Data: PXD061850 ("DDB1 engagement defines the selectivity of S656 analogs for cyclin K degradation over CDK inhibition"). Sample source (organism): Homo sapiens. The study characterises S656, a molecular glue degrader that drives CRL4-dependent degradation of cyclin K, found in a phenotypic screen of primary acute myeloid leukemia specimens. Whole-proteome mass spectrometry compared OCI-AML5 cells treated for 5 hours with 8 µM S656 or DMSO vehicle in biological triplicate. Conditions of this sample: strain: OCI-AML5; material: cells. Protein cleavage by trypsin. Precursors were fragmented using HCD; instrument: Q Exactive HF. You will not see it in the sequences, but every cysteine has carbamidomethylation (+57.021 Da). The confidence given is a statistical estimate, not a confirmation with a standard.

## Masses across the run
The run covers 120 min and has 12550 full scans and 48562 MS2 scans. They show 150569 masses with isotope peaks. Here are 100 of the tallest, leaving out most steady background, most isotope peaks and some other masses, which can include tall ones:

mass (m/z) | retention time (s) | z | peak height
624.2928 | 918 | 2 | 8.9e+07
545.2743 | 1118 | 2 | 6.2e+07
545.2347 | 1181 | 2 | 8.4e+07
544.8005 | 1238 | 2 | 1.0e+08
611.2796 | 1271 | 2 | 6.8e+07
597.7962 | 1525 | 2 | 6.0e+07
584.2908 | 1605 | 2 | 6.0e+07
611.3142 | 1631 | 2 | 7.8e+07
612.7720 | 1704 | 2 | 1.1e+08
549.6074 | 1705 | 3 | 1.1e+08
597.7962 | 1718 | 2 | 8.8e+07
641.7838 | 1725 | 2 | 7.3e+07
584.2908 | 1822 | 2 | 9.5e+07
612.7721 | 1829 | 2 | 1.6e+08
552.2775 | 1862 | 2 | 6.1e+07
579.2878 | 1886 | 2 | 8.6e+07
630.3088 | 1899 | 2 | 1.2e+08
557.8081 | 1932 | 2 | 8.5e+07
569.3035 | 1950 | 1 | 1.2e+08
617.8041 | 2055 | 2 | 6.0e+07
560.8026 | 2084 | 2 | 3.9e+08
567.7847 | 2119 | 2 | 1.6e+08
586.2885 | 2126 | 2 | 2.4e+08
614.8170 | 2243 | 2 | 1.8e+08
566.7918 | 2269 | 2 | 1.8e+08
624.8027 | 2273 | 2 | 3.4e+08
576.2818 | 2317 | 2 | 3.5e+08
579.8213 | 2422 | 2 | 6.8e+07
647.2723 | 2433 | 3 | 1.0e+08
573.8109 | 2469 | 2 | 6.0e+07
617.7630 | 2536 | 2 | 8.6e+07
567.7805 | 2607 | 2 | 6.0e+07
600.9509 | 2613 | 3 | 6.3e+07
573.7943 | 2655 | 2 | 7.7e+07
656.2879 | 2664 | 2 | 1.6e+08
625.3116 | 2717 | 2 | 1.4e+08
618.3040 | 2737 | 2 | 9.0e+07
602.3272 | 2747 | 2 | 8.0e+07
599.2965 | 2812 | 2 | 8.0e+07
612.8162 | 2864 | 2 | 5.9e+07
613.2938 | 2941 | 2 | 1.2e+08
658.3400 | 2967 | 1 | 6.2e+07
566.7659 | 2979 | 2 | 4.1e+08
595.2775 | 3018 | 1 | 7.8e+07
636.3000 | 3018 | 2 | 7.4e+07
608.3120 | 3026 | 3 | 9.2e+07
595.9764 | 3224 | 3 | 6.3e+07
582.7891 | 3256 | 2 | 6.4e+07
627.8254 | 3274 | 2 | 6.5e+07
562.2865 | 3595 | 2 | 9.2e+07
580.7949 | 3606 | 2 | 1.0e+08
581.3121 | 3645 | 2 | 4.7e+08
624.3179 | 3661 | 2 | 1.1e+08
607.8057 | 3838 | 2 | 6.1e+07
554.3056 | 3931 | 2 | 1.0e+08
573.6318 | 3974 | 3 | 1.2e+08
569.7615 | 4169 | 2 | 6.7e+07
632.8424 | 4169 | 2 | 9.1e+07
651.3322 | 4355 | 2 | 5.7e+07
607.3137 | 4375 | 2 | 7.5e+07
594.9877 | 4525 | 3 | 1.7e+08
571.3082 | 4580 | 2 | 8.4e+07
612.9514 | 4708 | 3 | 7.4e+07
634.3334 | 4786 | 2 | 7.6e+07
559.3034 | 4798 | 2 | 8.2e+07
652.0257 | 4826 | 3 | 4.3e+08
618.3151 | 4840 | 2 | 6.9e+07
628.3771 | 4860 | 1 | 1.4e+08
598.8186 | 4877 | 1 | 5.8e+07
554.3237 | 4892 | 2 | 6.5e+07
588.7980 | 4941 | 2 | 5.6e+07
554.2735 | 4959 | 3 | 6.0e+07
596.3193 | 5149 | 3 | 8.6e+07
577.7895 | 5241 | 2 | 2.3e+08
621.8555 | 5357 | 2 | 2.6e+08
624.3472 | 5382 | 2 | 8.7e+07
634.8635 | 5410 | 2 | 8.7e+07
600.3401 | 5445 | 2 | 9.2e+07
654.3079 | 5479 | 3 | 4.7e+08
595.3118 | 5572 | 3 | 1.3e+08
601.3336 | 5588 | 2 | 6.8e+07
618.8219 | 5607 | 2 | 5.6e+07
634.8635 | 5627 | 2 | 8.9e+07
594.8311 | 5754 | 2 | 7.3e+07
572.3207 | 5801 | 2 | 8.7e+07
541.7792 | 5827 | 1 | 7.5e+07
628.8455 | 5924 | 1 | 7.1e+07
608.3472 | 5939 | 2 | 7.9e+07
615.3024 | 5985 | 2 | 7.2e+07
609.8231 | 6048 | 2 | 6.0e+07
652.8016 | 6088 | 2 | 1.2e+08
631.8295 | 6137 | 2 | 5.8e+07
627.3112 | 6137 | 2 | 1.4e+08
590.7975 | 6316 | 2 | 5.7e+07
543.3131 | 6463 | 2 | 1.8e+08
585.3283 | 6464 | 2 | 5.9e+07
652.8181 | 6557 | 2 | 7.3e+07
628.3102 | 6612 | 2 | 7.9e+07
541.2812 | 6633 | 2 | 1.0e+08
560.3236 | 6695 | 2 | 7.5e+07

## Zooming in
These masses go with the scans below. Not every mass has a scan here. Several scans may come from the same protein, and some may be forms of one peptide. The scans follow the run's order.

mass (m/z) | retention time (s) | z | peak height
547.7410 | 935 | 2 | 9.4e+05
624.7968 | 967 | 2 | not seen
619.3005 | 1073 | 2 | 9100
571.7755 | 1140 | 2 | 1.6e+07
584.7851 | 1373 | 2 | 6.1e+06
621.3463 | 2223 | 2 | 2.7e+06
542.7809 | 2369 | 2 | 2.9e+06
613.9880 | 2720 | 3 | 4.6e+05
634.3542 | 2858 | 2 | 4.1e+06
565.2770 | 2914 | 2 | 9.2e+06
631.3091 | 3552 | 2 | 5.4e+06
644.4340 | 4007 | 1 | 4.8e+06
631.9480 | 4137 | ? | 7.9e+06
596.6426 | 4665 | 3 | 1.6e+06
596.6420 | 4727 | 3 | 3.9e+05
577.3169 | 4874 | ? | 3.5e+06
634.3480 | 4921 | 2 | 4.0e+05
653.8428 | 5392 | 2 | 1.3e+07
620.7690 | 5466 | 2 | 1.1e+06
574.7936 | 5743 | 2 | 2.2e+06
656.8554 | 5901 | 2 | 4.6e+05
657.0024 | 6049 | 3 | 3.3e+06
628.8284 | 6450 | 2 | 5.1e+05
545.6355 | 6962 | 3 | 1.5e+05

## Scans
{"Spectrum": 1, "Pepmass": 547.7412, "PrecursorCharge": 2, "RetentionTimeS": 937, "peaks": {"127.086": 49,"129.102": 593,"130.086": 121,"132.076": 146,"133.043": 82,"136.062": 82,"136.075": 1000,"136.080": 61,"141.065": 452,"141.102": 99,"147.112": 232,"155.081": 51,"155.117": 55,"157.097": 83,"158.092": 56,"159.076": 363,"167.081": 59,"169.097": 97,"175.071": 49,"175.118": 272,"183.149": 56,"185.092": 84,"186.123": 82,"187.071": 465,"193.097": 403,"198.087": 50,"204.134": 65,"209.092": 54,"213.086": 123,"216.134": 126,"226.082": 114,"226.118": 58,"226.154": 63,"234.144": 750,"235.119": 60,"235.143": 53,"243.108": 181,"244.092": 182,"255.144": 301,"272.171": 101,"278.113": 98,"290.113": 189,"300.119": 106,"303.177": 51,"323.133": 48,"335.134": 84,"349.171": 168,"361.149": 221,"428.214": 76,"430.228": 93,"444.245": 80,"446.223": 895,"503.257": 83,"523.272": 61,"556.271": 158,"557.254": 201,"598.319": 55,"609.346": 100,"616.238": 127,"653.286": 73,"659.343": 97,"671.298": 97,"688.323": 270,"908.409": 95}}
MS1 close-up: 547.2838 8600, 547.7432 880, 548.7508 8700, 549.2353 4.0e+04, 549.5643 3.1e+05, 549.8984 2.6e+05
What each peak is:
129.102: y(1)-H2O
130.086: y(1)-NH3
136.075: Imm-Y
147.112: y(1)
159.076: a(2)
185.092: PD-CO internal
187.071: b(2)
213.086: PD internal
216.134: y(2)-H2O
226.082: b(3)-H2O
226.118: QP internal
234.144: y(2)
243.108: NQ internal
244.092: b(3)
278.113: YN internal
300.119: PDS internal
335.134: GYN internal
349.171: y(3)
428.214: y(4)-H2O
446.223: y(4)
556.271: y(5)-H2O
557.254: y(5)-NH3
671.298: y(6)-NH3
688.323: y(6)
908.409: y(8)
First choice: ADGYNQPDSK
Assignment confidence: very high, 99%
From: Heterogeneous nuclear ribonucleoprotein Q (SYNCRIP, O60506) (or a close relative)

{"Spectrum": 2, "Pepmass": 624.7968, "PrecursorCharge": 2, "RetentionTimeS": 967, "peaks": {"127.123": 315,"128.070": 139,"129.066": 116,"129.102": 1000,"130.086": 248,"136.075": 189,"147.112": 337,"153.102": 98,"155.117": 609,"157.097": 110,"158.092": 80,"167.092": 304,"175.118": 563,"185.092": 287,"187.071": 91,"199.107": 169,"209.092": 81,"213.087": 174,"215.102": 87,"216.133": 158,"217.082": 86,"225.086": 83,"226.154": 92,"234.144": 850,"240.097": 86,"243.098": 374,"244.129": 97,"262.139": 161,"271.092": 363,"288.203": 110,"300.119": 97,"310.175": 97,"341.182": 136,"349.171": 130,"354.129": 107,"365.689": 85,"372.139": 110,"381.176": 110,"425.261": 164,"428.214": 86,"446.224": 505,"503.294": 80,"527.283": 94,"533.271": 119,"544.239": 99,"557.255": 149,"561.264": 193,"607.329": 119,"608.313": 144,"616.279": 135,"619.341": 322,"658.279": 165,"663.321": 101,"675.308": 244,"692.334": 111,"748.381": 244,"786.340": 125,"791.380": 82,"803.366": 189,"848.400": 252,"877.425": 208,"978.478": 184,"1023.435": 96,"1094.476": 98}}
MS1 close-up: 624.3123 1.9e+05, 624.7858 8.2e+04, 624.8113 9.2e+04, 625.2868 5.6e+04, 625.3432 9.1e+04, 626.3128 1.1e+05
Compared with scan 1, the neutral mass is about 154.11 Da heavier. Recurring here: that scan's y(1), y(2), y(3) and y(4). Shifted by that mass: scan 1's b(2) to 341.182 (b(3) here).
What each peak is:
127.123: a(1)
129.102: y(1)-H2O
130.086: y(1)-NH3
136.075: Imm-Y
147.112: y(1)
155.117: b(1)
185.092: PD-CO internal
187.071: AD internal
213.087: PD internal
216.133: y(2)-H2O
226.154: b(2)
234.144: y(2)
300.119: PDS internal
341.182: b(3)
349.171: y(3)
381.176: b(4)-NH3
428.214: y(4)-H2O
446.224: y(4)
533.271: a(5)
544.239: b(5)-NH3
557.255: y(5)-NH3
561.264: b(5)
616.279: precursor-NH3++
658.279: b(6)-NH3
675.308: b(6)
786.340: b(7)-NH3
803.366: b(7)
1023.435: y(9)
1094.476: y(10)
First choice: (+26)-KADGYNQPDSK
Assignment confidence: high, 90%
From: Heterogeneous nuclear ribonucleoprotein Q (SYNCRIP, O60506) (or a close relative)

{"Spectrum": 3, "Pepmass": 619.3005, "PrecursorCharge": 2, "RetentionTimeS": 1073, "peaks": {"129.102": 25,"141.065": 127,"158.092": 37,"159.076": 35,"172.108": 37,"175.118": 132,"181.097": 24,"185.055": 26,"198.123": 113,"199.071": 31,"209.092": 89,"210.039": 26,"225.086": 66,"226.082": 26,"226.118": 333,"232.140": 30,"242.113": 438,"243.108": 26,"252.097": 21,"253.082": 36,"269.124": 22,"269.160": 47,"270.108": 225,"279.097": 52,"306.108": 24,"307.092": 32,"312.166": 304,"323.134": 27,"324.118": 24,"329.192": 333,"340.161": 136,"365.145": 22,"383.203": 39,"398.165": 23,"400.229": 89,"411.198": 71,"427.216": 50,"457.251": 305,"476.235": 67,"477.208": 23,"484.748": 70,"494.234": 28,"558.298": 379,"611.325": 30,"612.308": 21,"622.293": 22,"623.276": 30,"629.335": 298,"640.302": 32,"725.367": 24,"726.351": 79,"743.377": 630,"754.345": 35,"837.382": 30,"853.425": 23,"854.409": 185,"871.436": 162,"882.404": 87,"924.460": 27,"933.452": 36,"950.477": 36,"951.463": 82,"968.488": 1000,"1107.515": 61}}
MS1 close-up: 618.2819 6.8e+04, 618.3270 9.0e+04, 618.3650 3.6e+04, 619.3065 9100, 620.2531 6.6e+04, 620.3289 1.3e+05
What each peak is:
141.065: b(1)
158.092: y(1)-NH3
159.076: TG internal
175.118: y(1)
198.123: PQ-CO internal
226.118: PQ internal
232.140: y(2)
242.113: a(2)
243.108: QN internal
252.097: b(2)-H2O
253.082: b(2)-NH3
270.108: b(2)
312.166: y(3)-NH3
329.192: y(3)
340.161: PQN internal
383.203: y(4)-NH3
400.229: y(4)
411.198: PQNA internal
427.216: y(9)-H2O++
457.251: y(5)
476.235: y(10)-NH3++
477.208: b(4)-H2O
484.748: y(10)++
558.298: y(6)
611.325: y(7)-H2O
612.308: y(7)-NH3
629.335: y(7)
725.367: y(8)-H2O
726.351: y(8)-NH3
743.377: y(8)
853.425: y(9)-H2O
854.409: y(9)-NH3
871.436: y(9)
950.477: y(10)-H2O
951.463: y(10)-NH3
968.488: y(10)
First choice: (+26)-NEPQNATGAPGR
Assignment confidence: high, 85%
Could also be: none of these, very low, 15%
From: Ras-related protein Rab-5C (RAB5C, P51148)

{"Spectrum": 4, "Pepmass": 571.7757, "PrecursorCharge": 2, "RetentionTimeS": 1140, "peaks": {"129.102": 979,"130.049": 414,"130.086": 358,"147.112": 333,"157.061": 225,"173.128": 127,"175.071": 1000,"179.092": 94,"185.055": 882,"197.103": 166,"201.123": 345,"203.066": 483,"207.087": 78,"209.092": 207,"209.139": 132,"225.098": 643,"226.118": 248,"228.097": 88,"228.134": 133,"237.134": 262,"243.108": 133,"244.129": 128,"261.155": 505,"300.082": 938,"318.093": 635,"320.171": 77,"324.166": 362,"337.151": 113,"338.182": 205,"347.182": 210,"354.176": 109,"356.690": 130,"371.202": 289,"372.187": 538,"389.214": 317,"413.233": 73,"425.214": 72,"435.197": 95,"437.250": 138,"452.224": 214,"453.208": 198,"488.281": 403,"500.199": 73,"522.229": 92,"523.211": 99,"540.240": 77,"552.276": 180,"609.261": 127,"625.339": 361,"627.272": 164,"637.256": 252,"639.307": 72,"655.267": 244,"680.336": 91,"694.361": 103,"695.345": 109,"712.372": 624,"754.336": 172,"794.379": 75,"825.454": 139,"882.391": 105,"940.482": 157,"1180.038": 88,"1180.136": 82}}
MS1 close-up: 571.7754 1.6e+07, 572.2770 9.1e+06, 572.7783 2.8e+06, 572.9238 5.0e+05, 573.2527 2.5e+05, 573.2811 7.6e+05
What each peak is:
129.102: y(1)-H2O
130.086: y(1)-NH3
147.112: y(1)
173.128: LS-CO internal
175.071: a(2)
185.055: b(2)-H2O
197.103: SH-CO internal
201.123: LS internal
203.066: b(2)
207.087: SH-H2O internal
209.139: HV-CO internal
225.098: SH internal
228.134: VQ internal
237.134: HV internal
243.108: QN internal
244.129: y(2)-NH3
261.155: y(2)
300.082: b(3)-H2O
318.093: b(3)
320.171: LSH-H2O internal
324.166: SHV internal
338.182: LSH internal
356.690: y(6)++
371.202: y(3)-H2O
372.187: y(3)-NH3
389.214: y(3)
413.233: y(7)++
437.250: LSHV internal
452.224: SHVQ internal
453.208: DLSH internal
488.281: y(4)
500.199: b(5)-H2O
625.339: y(5)
627.272: a(6)
637.256: b(6)-H2O
655.267: b(6)
694.361: y(6)-H2O
695.345: y(6)-NH3
712.372: y(6)
754.336: b(7)
825.454: y(7)
882.391: b(8)
940.482: y(8)
First choice: DSDLSHVQNK
Assignment confidence: very high, 99%
From: Heterogeneous nuclear ribonucleoprotein Q (SYNCRIP, O60506)

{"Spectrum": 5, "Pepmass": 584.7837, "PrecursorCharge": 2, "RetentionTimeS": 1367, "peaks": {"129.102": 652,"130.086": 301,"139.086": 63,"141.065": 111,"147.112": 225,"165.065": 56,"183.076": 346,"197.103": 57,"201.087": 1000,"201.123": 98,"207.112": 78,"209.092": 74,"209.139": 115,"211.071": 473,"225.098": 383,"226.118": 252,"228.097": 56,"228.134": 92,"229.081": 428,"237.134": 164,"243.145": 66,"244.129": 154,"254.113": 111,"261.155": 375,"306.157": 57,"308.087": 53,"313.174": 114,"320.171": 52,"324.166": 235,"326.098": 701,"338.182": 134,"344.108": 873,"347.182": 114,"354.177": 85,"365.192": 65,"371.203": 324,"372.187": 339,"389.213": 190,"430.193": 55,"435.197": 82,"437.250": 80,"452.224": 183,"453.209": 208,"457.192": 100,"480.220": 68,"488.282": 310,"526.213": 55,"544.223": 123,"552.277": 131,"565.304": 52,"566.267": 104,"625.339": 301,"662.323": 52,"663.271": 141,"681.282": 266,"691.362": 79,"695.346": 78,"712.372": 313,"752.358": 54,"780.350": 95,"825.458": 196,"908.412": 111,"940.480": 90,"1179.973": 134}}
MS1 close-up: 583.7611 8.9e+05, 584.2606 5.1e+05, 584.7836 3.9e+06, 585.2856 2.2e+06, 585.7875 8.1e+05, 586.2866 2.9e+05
Relative to scan 4, the neutral mass is about 26.02 Da heavier. The peaks in common include that scan's y(1), y(2), y(3), y(4), y(5), y(6), y(7) and y(8). Moved by the same mass: that scan's b(2) to 229.081, b(3) to 344.108, b(6) to 681.282, b(7) to 780.350, b(8) to 908.412.
What each peak is:
129.102: y(1)-H2O
130.086: y(1)-NH3
147.112: y(1)
197.103: SH-CO internal
201.087: a(2)
201.123: LS internal
209.139: HV-CO internal
211.071: b(2)-H2O
225.098: SH internal
228.134: VQ internal
229.081: b(2)
237.134: HV internal
243.145: y(2)-H2O
244.129: y(2)-NH3
261.155: y(2)
306.157: SHV-H2O internal
313.174: y(5)++
320.171: LSH-H2O internal
324.166: SHV internal
326.098: b(3)-H2O
338.182: LSH internal
344.108: b(3)
365.192: HVQ internal
371.203: y(3)-H2O
372.187: y(3)-NH3
389.213: y(3)
437.250: LSHV internal
452.224: SHVQ internal
453.209: DLSH internal
457.192: b(4)
488.282: y(4)
526.213: b(5)-H2O
544.223: b(5)
625.339: y(5)
663.271: b(6)-H2O
681.282: b(6)
695.346: y(6)-NH3
712.372: y(6)
752.358: a(7)
780.350: b(7)
825.458: y(7)
908.412: b(8)
940.480: y(8)
First choice: (+26)-DSDLSHVQNK
Assignment confidence: high, 90%
From: Heterogeneous nuclear ribonucleoprotein Q (SYNCRIP, O60506)

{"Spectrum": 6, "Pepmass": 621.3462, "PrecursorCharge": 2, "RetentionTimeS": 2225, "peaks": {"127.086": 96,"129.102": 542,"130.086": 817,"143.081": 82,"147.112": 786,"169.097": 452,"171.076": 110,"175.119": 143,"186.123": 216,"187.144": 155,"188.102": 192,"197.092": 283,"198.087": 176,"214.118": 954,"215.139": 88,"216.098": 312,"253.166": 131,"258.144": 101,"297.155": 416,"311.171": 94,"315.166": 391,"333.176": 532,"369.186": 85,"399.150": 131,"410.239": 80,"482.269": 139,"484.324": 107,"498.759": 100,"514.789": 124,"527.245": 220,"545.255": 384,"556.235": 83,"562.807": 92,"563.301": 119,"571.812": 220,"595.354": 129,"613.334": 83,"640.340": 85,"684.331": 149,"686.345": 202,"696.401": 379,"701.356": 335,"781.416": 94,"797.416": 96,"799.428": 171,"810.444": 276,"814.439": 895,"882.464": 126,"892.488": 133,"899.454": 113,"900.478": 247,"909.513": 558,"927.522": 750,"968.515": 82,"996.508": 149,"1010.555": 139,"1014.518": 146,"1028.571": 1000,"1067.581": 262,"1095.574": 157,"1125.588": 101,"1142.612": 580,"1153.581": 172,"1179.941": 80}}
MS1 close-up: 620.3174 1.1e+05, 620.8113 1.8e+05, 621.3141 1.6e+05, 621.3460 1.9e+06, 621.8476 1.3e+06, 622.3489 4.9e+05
What each peak is:
129.102: y(1)-H2O
130.086: y(1)-NH3
147.112: y(1)
186.123: a(2)
187.144: TL-CO internal
188.102: NT-CO internal
197.092: b(2)-NH3
198.087: NT-H2O internal
214.118: b(2)
215.139: TL internal
216.098: NT internal
258.144: y(2)-H2O
297.155: b(3)-H2O
315.166: b(3)
333.176: y(3)
369.186: RPD internal
399.150: PDGE internal
410.239: b(4)-H2O
482.269: IRPD internal
484.324: TLIR internal
514.789: y(9)++
527.245: y(5)-H2O
545.255: y(5)
562.807: y(10)-H2O++
563.301: y(10)-NH3++
571.812: y(10)++
684.331: y(6)-NH3
701.356: y(6)
797.416: y(7)-NH3
814.439: y(7)
892.488: b(8)-NH3
909.513: b(8)
927.522: y(8)
1010.555: y(9)-H2O
1028.571: y(9)
1067.581: a(10)
1095.574: b(10)
1125.588: y(10)-NH3
1142.612: y(10)
First choice: VNTLIRPDGEK
Assignment confidence: very high, 99%
From: Large ribosomal subunit protein uL23 (RPL23A, P62750)

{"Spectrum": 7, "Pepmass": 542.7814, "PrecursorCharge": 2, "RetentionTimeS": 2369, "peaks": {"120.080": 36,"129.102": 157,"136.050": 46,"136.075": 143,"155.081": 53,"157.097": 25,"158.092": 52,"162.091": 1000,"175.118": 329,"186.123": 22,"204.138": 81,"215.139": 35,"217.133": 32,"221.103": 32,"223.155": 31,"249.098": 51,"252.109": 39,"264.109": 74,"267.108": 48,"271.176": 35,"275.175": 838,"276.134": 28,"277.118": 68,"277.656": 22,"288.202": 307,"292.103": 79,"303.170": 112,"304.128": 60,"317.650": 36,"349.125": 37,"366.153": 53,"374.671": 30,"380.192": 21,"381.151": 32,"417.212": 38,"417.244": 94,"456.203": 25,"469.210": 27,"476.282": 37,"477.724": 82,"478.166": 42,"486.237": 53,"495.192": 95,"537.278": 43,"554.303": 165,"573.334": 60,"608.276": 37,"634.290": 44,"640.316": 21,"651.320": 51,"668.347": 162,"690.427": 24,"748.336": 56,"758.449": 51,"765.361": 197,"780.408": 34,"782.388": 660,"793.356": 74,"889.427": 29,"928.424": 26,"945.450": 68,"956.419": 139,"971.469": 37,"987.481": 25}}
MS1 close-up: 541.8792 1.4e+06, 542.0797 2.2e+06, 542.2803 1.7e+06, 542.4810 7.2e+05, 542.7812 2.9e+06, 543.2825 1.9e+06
What each peak is:
136.075: Imm-Y
158.092: y(1)-NH3
175.118: y(1)
249.098: HE-H2O internal
252.109: NH internal
267.108: HE internal
271.176: y(2)-NH3
275.175: a(2)
277.656: y(4)++
288.202: y(2)
303.170: b(2)
366.153: NNH internal
380.192: HEI internal
381.151: NHE internal
417.212: b(3)
417.244: y(3)
495.192: NNHE internal
537.278: y(4)-NH3
554.303: y(4)
651.320: y(5)-NH3
668.347: y(5)
765.361: y(6)-NH3
782.388: y(6)
928.424: y(7)-NH3
945.450: y(7)
First choice: (+26)-LYNNHEIR
Assignment confidence: high, 85%
Could also be: none of these, very low, 15%
From: Heterogeneous nuclear ribonucleoprotein Q (SYNCRIP, O60506)

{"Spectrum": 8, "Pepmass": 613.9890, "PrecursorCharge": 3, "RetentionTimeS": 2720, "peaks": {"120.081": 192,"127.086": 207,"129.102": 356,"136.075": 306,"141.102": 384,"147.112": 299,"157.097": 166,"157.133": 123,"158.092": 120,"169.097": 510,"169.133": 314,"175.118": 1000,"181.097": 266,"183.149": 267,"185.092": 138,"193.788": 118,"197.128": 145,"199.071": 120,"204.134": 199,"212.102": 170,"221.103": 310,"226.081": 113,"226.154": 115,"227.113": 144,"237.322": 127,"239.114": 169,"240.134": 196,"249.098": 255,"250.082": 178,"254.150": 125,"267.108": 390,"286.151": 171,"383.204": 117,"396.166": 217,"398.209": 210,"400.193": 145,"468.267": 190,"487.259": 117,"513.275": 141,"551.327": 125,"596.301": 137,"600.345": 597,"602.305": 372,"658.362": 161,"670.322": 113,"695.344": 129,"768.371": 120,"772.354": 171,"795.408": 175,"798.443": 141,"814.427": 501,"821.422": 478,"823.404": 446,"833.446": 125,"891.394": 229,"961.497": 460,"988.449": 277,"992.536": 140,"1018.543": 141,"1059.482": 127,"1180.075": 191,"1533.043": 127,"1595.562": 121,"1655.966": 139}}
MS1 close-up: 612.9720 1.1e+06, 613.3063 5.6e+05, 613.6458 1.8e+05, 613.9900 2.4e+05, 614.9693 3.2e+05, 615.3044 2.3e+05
What each peak is:
136.075: Imm-Y
158.092: y(1)-NH3
175.118: y(1)
185.092: a(2)
400.193: y(3)-NH3
513.275: y(4)-NH3
658.362: y(5)
695.344: b(6)
795.408: a(7)
814.427: y(13)++
821.422: y(6)
823.404: b(7)
First choice: (+26)-EGQRPTQPVYQIQNR
Assignment confidence: very low, 35%
Could also be: none of these, moderate, 65%
From: Nonsense-mediated mRNA decay factor SMG9 (SMG9, Q9H0W8), if the peptide is right

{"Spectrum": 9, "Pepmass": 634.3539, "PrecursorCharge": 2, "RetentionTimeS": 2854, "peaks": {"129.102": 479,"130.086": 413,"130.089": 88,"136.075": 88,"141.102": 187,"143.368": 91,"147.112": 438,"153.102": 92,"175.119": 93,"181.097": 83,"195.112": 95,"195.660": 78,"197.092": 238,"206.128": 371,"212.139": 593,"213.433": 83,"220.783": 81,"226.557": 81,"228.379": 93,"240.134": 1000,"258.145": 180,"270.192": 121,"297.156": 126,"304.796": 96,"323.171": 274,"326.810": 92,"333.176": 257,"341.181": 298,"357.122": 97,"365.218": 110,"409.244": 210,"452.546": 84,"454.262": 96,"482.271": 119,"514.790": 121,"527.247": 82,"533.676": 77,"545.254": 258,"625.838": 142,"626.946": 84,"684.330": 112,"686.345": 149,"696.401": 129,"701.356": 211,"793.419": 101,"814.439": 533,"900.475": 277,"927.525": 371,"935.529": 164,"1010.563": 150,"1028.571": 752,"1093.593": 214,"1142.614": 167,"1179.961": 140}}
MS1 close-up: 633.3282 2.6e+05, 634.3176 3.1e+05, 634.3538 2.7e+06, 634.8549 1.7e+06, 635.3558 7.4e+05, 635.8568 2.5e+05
Against scan 6, the neutral mass is about 26.02 Da heavier. Shared peaks include that scan's y(3), y(5), y(6), y(7), y(8), y(9), y(9)++ and y(10). Moved by the same mass: that scan's b(2) to 240.134, b(3) to 341.181, b(8) to 935.529.
What each peak is:
129.102: y(1)-H2O
130.086: y(1)-NH3
147.112: y(1)
212.139: a(2)
240.134: b(2)
258.145: y(2)-H2O
270.192: IR internal
323.171: b(3)-H2O
333.176: y(3)
341.181: b(3)
454.262: b(4)
482.271: IRPD internal
514.790: y(9)++
527.247: y(5)-H2O
545.254: y(5)
625.838: precursor-NH3++
684.330: y(6)-NH3
701.356: y(6)
814.439: y(7)
927.525: y(8)
935.529: b(8)
1010.563: y(9)-H2O
1028.571: y(9)
1142.614: y(10)
First choice: (+26)-VNTLIRPDGEK
Assignment confidence: high, 85%
Could also be: none of these, very low, 15%
From: Large ribosomal subunit protein uL23 (RPL23A, P62750)

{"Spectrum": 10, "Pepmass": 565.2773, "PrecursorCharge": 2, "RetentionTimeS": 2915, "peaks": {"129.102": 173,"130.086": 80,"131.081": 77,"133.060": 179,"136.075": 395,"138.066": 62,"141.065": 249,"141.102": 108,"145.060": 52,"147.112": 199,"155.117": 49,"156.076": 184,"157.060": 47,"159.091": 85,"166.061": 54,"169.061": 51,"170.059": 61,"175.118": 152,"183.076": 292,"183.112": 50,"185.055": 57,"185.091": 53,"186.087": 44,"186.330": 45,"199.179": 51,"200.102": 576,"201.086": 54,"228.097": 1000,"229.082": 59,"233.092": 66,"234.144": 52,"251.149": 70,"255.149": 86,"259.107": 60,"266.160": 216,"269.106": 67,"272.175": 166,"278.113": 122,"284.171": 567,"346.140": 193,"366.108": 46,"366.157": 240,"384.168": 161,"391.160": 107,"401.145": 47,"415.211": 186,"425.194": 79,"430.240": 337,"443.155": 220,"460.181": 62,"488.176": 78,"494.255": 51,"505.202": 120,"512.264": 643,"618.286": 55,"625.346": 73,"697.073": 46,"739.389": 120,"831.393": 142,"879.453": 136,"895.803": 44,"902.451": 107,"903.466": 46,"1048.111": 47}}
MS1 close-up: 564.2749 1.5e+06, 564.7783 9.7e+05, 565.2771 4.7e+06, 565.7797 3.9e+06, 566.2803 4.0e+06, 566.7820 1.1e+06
What each peak is:
129.102: y(1)-H2O
130.086: y(1)-NH3
136.075: Imm-Y
147.112: y(1)
200.102: a(2)
228.097: b(2)
266.160: y(2)-H2O
269.106: MH internal
278.113: NY internal
284.171: y(2)
366.157: PMH internal
391.160: b(3)
415.211: y(3)
488.176: b(4)-NH3
494.255: y(4)-H2O
505.202: b(4)
512.264: y(4)
618.286: b(5)
625.346: y(5)
739.389: y(6)
902.451: y(7)
First choice: (+26)-SNYNLPMHK
Assignment confidence: high, 85%
Could also be: none of these, very low, 15%
From: Large ribosomal subunit protein uL4 (RPL4, P36578)

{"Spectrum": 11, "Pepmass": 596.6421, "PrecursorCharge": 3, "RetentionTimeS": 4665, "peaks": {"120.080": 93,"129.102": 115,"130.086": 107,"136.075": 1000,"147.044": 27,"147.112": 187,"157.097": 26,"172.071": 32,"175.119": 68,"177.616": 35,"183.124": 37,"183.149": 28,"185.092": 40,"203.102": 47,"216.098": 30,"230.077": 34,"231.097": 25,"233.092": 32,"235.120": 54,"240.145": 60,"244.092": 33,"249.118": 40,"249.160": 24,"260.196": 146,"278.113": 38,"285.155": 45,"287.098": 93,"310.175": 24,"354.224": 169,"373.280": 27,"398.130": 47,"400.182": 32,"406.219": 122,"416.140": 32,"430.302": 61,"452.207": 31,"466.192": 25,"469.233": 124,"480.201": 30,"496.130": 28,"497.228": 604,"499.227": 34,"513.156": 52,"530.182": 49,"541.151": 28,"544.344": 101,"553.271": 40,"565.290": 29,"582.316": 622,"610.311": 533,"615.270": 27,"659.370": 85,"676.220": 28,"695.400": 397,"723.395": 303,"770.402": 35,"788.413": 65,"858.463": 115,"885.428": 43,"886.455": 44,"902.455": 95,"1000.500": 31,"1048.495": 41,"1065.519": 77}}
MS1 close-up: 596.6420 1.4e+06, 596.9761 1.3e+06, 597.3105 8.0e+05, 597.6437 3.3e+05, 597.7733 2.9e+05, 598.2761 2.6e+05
What each peak is:
129.102: y(1)-H2O
130.086: y(1)-NH3
136.075: Imm-Y
147.112: y(1)
172.071: NG internal
183.124: b(1)
216.098: NE-CO internal
230.077: DN internal
240.145: b(2)
244.092: NE internal
249.118: b(4)++
260.196: y(2)
278.113: YN internal
285.155: NGI internal
287.098: DNG internal
373.280: y(3)
400.182: DNGI internal
416.140: EDNG internal
430.302: y(4)
469.233: a(4)
480.201: b(4)-NH3
497.228: b(4)
544.344: y(5)
582.316: a(5)
610.311: b(5)
659.370: y(6)
695.400: a(6)
723.395: b(6)
770.402: y(7)-H2O
788.413: y(7)
858.463: a(7)
885.428: y(8)-NH3
886.455: b(7)
902.455: y(8)
1000.500: b(8)
1048.495: y(9)-NH3
1065.519: y(9)
First choice: (+26)-RGPCIIYNEDNGIIK
Assignment confidence: high, 90%
From: Large ribosomal subunit protein uL4 (RPL4, P36578)

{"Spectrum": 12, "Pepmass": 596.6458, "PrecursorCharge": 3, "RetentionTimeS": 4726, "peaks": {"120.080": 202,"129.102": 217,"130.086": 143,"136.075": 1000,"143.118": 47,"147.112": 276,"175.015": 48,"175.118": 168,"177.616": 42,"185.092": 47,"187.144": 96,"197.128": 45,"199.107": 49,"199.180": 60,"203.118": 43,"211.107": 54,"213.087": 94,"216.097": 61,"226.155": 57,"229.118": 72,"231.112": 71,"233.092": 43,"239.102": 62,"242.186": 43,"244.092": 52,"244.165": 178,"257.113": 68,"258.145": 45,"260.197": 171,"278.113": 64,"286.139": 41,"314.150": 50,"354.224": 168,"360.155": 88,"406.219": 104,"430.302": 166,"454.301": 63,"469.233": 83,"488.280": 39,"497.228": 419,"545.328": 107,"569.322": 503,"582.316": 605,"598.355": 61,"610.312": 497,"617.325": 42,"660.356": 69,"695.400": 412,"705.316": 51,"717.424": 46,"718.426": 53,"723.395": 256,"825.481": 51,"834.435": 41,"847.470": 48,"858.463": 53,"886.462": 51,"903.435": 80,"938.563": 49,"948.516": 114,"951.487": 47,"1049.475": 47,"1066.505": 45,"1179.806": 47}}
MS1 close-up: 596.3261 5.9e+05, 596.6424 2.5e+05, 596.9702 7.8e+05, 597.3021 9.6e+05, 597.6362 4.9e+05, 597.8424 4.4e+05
The same precursor as scan 11. The peaks in common include that scan's b(4), b(5), b(6), b(7), y(1), y(2) and y(4).
What each peak is:
129.102: y(1)-H2O
130.086: y(1)-NH3
136.075: Imm-Y
147.112: y(1)
187.144: y(3)++
242.186: y(2)-H2O
260.197: y(2)
430.302: y(4)
469.233: a(4)
497.228: b(4)
582.316: a(5)
610.312: b(5)
695.400: a(6)
723.395: b(6)
858.463: a(7)
886.462: b(7)
First choice: (+26)-RGPCIIYNEDNGIIK
Assignment confidence: high, 85%
Could also be: none of these, very low, 15%
From: Large ribosomal subunit protein uL4 (RPL4, P36578)

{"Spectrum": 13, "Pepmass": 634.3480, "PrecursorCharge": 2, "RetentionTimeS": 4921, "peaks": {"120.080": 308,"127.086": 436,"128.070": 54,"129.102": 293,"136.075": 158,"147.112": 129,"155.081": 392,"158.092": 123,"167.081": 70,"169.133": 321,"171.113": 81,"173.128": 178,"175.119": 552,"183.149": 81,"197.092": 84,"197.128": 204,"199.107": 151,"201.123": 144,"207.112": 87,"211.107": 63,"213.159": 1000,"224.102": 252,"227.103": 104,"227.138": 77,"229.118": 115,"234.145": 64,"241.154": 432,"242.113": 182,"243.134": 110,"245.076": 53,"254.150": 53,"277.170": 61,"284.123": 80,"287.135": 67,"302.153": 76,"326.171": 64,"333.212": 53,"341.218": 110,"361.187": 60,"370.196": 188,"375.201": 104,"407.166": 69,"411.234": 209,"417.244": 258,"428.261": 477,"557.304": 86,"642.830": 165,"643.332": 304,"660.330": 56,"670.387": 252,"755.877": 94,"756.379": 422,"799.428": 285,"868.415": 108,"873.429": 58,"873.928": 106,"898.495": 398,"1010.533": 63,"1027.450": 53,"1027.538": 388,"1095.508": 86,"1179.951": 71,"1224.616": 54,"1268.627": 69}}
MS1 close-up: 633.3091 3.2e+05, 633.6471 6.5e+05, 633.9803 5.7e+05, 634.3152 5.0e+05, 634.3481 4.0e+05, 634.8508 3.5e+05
What each peak is:
128.070: b(1)
158.092: y(1)-NH3
175.119: y(1)
213.159: a(2)
241.154: b(2)
254.150: PGV internal
284.123: EPG internal
370.196: b(3)
411.234: y(4)-NH3
428.261: y(4)
557.304: y(5)
670.387: y(6)
799.428: y(7)
898.495: y(8)
1027.538: y(9)
First choice: (+26)-TLEVEIEPGVR
Assignment confidence: moderate, 80%
Could also be: none of these, very low, 20%
From: DnaJ homolog subfamily B member 11 (DNAJB11, Q9UBS4), if the peptide is right

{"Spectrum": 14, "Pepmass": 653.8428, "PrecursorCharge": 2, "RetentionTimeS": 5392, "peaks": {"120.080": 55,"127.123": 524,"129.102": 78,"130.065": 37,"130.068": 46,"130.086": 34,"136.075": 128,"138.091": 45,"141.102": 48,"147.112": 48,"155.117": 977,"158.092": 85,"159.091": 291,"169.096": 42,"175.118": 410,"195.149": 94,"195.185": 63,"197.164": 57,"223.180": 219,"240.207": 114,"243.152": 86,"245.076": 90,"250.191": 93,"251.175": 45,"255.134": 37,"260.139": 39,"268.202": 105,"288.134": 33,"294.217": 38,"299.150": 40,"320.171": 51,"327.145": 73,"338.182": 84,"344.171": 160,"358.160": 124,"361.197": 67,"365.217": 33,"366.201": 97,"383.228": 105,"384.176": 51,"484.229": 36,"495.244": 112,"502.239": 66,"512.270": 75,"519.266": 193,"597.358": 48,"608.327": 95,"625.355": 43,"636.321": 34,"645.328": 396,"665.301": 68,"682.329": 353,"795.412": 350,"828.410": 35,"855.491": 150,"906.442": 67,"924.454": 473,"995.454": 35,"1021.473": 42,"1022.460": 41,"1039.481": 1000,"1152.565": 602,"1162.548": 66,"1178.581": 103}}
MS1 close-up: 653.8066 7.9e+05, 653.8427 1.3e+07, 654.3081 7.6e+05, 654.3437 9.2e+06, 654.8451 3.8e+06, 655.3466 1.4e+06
What each peak is:
127.123: a(1)
136.075: Imm-Y
155.117: b(1)
158.092: y(1)-NH3
159.091: Imm-W
175.118: y(1)
240.207: a(2)
245.076: DE internal
250.191: b(2)-H2O
251.175: b(2)-NH3
260.139: TW-CO internal
268.202: b(2)
288.134: TW internal
344.171: y(2)-NH3
358.160: LDE internal
361.197: y(2)
365.217: b(3)-H2O
366.201: b(3)-NH3
383.228: b(3)
495.244: b(4)-NH3
502.239: y(4)-NH3
512.270: b(4)
519.266: y(4)
597.358: a(5)
608.327: b(5)-NH3
625.355: b(5)
645.328: precursor-NH3++
665.301: y(5)-NH3
682.329: y(5)
795.412: y(6)
828.410: b(7)-NH3
906.442: y(7)-H2O
924.454: y(7)
1021.473: y(8)-H2O
1022.460: y(8)-NH3
1039.481: y(8)
1152.565: y(9)
First choice: (+26)-KLDELYGTWR
Assignment confidence: high, 90%
From: Large ribosomal subunit protein uL4 (RPL4, P36578)

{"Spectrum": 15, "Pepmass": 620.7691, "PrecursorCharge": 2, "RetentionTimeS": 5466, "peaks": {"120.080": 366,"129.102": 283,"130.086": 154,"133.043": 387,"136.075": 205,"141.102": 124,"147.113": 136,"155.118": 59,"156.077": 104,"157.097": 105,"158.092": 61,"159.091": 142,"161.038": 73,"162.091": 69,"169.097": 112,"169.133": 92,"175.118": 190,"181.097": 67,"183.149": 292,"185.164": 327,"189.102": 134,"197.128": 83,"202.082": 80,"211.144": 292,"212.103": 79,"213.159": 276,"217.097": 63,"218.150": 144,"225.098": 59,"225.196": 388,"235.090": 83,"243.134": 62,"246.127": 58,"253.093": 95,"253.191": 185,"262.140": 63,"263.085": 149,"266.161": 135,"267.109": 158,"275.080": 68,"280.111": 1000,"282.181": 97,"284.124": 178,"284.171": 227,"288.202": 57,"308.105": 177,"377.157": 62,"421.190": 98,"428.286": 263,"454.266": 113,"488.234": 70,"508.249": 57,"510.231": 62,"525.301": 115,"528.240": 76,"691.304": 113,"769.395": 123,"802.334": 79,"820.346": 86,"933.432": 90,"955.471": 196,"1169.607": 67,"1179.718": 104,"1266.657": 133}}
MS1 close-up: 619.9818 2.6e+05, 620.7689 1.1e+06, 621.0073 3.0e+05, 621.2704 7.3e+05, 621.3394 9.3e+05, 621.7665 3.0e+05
What each peak is:
120.080: Imm-F
129.102: y(1)-H2O
130.086: y(1)-NH3
133.043: a(1)
136.075: Imm-Y
147.113: y(1)
266.161: y(2)-H2O
280.111: a(2)
284.171: y(2)
308.105: b(2)
421.190: b(3)
510.231: y(4)-H2O
528.240: y(4)
691.304: y(5)
802.334: y(6)-H2O
820.346: y(6)
933.432: y(7)
First choice: CFLEYEDHK
Assignment confidence: very high, 99%
From: Heterogeneous nuclear ribonucleoprotein Q (SYNCRIP, O60506) (or a close relative)

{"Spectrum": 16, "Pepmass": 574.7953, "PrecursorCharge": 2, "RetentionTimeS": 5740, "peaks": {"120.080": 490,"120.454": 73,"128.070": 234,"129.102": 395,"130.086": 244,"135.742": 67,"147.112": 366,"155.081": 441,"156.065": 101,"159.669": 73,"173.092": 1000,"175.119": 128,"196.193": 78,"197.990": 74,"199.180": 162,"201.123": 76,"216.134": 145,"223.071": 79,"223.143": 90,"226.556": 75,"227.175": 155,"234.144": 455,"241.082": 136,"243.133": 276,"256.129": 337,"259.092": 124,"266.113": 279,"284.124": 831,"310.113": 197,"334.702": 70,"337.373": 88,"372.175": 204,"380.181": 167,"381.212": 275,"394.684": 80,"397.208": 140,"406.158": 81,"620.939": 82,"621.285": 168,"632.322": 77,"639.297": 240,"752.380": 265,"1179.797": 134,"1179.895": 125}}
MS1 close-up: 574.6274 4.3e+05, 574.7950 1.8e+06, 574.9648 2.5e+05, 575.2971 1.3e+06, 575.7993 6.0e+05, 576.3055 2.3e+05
What each peak is:
120.080: Imm-F
128.070: a(1)
129.102: y(1)-H2O
130.086: y(1)-NH3
147.112: y(1)
156.065: b(1)
199.180: IL-CO internal
216.134: y(2)-H2O
227.175: IL internal
234.144: y(2)
241.082: EE-H2O internal
243.133: LE internal
256.129: a(2)
259.092: EE internal
266.113: b(2)-H2O
284.124: b(2)
372.175: LEE internal
380.181: b(3)-NH3
381.212: y(3)
397.208: b(3)
406.158: EEF internal
621.285: y(5)-H2O
639.297: y(5)
752.380: y(6)
First choice: (+26)-EQILEEFSK
Assignment confidence: high, 90%
From: Heterogeneous nuclear ribonucleoprotein Q (SYNCRIP, O60506)

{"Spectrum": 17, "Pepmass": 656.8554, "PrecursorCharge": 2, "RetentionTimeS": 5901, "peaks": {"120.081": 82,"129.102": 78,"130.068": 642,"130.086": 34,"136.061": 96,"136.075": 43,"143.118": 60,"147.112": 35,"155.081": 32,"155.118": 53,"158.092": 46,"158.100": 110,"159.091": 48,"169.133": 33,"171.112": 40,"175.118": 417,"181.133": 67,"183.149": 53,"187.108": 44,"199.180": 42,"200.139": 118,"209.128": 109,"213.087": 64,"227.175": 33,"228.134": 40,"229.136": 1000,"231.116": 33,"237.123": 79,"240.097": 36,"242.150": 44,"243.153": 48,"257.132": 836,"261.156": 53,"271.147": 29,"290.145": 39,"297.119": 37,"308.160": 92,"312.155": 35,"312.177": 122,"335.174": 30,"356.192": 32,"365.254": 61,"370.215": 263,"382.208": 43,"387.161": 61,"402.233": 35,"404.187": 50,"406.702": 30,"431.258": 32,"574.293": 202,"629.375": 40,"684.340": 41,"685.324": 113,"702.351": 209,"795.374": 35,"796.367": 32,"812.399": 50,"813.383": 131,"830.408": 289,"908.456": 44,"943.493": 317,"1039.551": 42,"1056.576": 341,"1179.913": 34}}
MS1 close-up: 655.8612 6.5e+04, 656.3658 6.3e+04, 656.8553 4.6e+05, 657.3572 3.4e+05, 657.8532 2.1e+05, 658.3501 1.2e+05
What each peak is:
143.118: GL-CO internal
158.092: y(1)-NH3
171.112: GL internal
175.118: y(1)
199.180: LL-CO internal
200.139: LN-CO internal
227.175: LL internal
228.134: LN internal
229.136: a(2)
242.150: LQ internal
257.132: b(2)
290.145: y(2)
370.215: b(3)
387.161: y(3)-NH3
404.187: y(3)
406.702: y(7)-H2O++
574.293: y(5)
684.340: y(6)-H2O
685.324: y(6)-NH3
702.351: y(6)
812.399: y(7)-H2O
813.383: y(7)-NH3
830.408: y(7)
943.493: y(8)
1039.551: y(9)-NH3
1056.576: y(9)
First choice: (+26)-VMLLQQGLNDR
Assignment confidence: high, 85%
Could also be: none of these, very low, 15%
From: Condensin complex subunit 3 (NCAPG, Q9BPX3)

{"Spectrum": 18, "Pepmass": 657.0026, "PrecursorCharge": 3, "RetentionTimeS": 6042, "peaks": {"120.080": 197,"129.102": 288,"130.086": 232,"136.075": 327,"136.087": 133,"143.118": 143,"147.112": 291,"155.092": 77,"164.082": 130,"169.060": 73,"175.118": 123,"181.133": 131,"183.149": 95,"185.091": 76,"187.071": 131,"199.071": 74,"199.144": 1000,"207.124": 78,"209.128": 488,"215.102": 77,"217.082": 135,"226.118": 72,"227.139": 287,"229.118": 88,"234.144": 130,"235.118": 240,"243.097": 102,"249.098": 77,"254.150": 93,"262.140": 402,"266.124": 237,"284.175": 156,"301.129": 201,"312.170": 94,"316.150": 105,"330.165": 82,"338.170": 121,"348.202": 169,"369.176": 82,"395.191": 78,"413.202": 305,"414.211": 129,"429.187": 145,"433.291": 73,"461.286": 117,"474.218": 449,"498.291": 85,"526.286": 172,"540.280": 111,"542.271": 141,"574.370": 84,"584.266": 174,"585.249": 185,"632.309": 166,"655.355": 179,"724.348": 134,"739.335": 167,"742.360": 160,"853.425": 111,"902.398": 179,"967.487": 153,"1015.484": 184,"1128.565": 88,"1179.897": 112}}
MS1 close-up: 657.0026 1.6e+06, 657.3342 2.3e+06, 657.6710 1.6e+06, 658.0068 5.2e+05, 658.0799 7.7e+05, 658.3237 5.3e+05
What each peak is:
129.102: y(1)-H2O
130.086: y(1)-NH3
136.075: Imm-Y
147.112: y(1)
169.060: EG-H2O internal
187.071: EG internal
199.071: TD-H2O internal
199.144: a(2)
209.128: b(2)-H2O
215.102: DV internal
217.082: TD internal
226.118: QP internal
227.139: b(2)
262.140: y(2)
266.124: HQ internal
301.129: YH internal
316.150: TDV internal
330.165: LTD internal
338.170: b(3)-H2O
395.191: b(4)-H2O
413.202: b(4)
414.211: LYH internal
429.187: YHQ internal
474.218: y(4)
498.291: a(5)
526.286: b(5)
542.271: LYHQ internal
584.266: y(5)-H2O
585.249: y(5)-NH3
724.348: b(7)-H2O
739.335: y(6)
742.360: b(7)
902.398: y(7)
1015.484: y(8)
1128.565: y(9)
First choice: (+26)-VTEGLTDVILYHQPDDK
Assignment confidence: high, 90%
From: Heterogeneous nuclear ribonucleoprotein Q (SYNCRIP, O60506)

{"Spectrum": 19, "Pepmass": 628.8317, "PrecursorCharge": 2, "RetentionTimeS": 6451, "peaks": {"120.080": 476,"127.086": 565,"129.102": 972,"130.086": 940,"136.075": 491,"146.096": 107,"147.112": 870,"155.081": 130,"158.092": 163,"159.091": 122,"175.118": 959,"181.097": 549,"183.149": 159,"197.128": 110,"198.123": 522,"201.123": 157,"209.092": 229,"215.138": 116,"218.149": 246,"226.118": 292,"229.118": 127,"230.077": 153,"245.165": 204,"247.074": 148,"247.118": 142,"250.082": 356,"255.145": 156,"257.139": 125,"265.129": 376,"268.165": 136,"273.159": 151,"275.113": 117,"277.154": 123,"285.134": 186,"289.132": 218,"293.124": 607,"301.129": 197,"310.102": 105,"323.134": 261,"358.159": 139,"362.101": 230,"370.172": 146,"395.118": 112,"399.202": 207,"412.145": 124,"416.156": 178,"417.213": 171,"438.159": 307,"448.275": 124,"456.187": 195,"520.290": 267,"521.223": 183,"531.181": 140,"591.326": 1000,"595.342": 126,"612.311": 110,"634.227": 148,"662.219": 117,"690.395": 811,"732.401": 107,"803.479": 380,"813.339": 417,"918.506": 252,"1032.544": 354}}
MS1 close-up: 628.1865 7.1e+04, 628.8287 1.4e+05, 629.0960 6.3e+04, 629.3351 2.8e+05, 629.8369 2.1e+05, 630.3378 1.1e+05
What each peak is:
129.102: y(1)-H2O
130.086: y(1)-NH3
136.075: Imm-Y
147.112: y(1)
201.123: y(2)-NH3
218.149: y(2)
265.129: a(2)
275.113: b(2)-H2O
293.124: b(2)
358.159: LED internal
456.187: b(3)
521.223: YLED internal
813.339: b(6)
First choice: (+26)-EHYLEDILAK
Assignment confidence: low, 50%
Could also be: none of these, low, 50%
From: ATP-dependent RNA helicase DHX30 (DHX30, Q7L2E3), if the peptide is right

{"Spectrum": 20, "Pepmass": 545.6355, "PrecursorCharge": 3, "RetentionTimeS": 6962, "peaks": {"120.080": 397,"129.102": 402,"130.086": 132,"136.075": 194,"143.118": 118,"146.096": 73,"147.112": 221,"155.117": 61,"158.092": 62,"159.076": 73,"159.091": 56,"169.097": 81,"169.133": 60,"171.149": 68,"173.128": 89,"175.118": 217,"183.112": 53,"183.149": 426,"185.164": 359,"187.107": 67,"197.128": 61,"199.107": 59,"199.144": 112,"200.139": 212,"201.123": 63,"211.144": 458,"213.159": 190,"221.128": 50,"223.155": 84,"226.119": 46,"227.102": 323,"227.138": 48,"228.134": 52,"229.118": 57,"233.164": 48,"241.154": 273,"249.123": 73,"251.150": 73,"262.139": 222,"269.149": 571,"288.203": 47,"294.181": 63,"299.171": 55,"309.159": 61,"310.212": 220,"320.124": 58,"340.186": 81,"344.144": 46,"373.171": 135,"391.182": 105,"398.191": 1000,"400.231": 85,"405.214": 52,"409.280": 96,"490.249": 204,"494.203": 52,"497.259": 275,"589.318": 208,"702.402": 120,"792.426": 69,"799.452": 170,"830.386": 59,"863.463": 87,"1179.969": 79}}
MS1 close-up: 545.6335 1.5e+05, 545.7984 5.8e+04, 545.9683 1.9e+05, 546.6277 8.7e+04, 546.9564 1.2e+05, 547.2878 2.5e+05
What each peak is:
129.102: y(1)-H2O
130.086: y(1)-NH3
147.112: y(1)
241.154: a(2)
262.139: y(2)
269.149: b(2)
310.212: PLV internal
340.186: PEL internal
344.144: VED internal
373.171: y(3)-H2O
391.182: y(3)
398.191: b(3)
400.231: y(7)++
409.280: PLVV internal
490.249: y(4)
497.259: b(4)
589.318: y(5)
702.402: y(6)
799.452: y(7)
First choice: (+26)-IEEVPELPLVVEDK
Assignment confidence: high, 90%
From: Large ribosomal subunit protein uL4 (RPL4, P36578)

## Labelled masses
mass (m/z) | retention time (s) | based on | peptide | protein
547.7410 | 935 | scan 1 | ADGYNQPDSK | SYNCRIP (or a close relative)
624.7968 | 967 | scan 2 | (+26)-KADGYNQPDSK | SYNCRIP (or a close relative)
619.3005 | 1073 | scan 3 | (+26)-NEPQNATGAPGR | RAB5C
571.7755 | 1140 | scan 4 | DSDLSHVQNK | SYNCRIP
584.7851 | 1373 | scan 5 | (+26)-DSDLSHVQNK | SYNCRIP
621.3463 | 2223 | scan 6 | VNTLIRPDGEK | RPL23A
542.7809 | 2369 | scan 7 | (+26)-LYNNHEIR | SYNCRIP
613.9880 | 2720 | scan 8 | (+26)-EGQRPTQPVYQIQNR (only a guess) | SMG9, if the peptide is right
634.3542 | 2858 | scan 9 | (+26)-VNTLIRPDGEK | RPL23A
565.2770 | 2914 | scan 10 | (+26)-SNYNLPMHK | RPL4
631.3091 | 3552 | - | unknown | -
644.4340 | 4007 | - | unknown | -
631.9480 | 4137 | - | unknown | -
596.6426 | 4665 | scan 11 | (+26)-RGPCIIYNEDNGIIK | RPL4
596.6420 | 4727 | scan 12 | (+26)-RGPCIIYNEDNGIIK | RPL4
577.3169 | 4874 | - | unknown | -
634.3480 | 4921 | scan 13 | (+26)-TLEVEIEPGVR (uncertain) | DNAJB11, if the peptide is right
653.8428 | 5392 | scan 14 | (+26)-KLDELYGTWR | RPL4
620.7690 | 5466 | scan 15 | CFLEYEDHK | SYNCRIP (or a close relative)
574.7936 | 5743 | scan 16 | (+26)-EQILEEFSK | SYNCRIP
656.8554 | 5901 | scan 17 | (+26)-VMLLQQGLNDR | NCAPG
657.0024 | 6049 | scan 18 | (+26)-VTEGLTDVILYHQPDDK | SYNCRIP
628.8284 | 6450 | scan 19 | (+26)-EHYLEDILAK (uncertain) | DHX30, if the peptide is right
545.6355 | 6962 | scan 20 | (+26)-IEEVPELPLVVEDK | RPL4

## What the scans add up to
- Scans 1, 2, 4, 5, 7, 15, 16 and 18: 7 peptides of Heterogeneous nuclear ribonucleoprotein Q (SYNCRIP, O60506). These scans cover residues 82-91, 222-229, 257-282, 289-297 and 566-576 of its 623 residues. 3 of the peptides could also come from a close relative.
- Scans 10, 11, 12, 14 and 20: 4 peptides of Large ribosomal subunit protein uL4 (RPL4, P36578). These scans cover residues 144-157, 205-219, 259-268 and 275-283 of its 427 residues.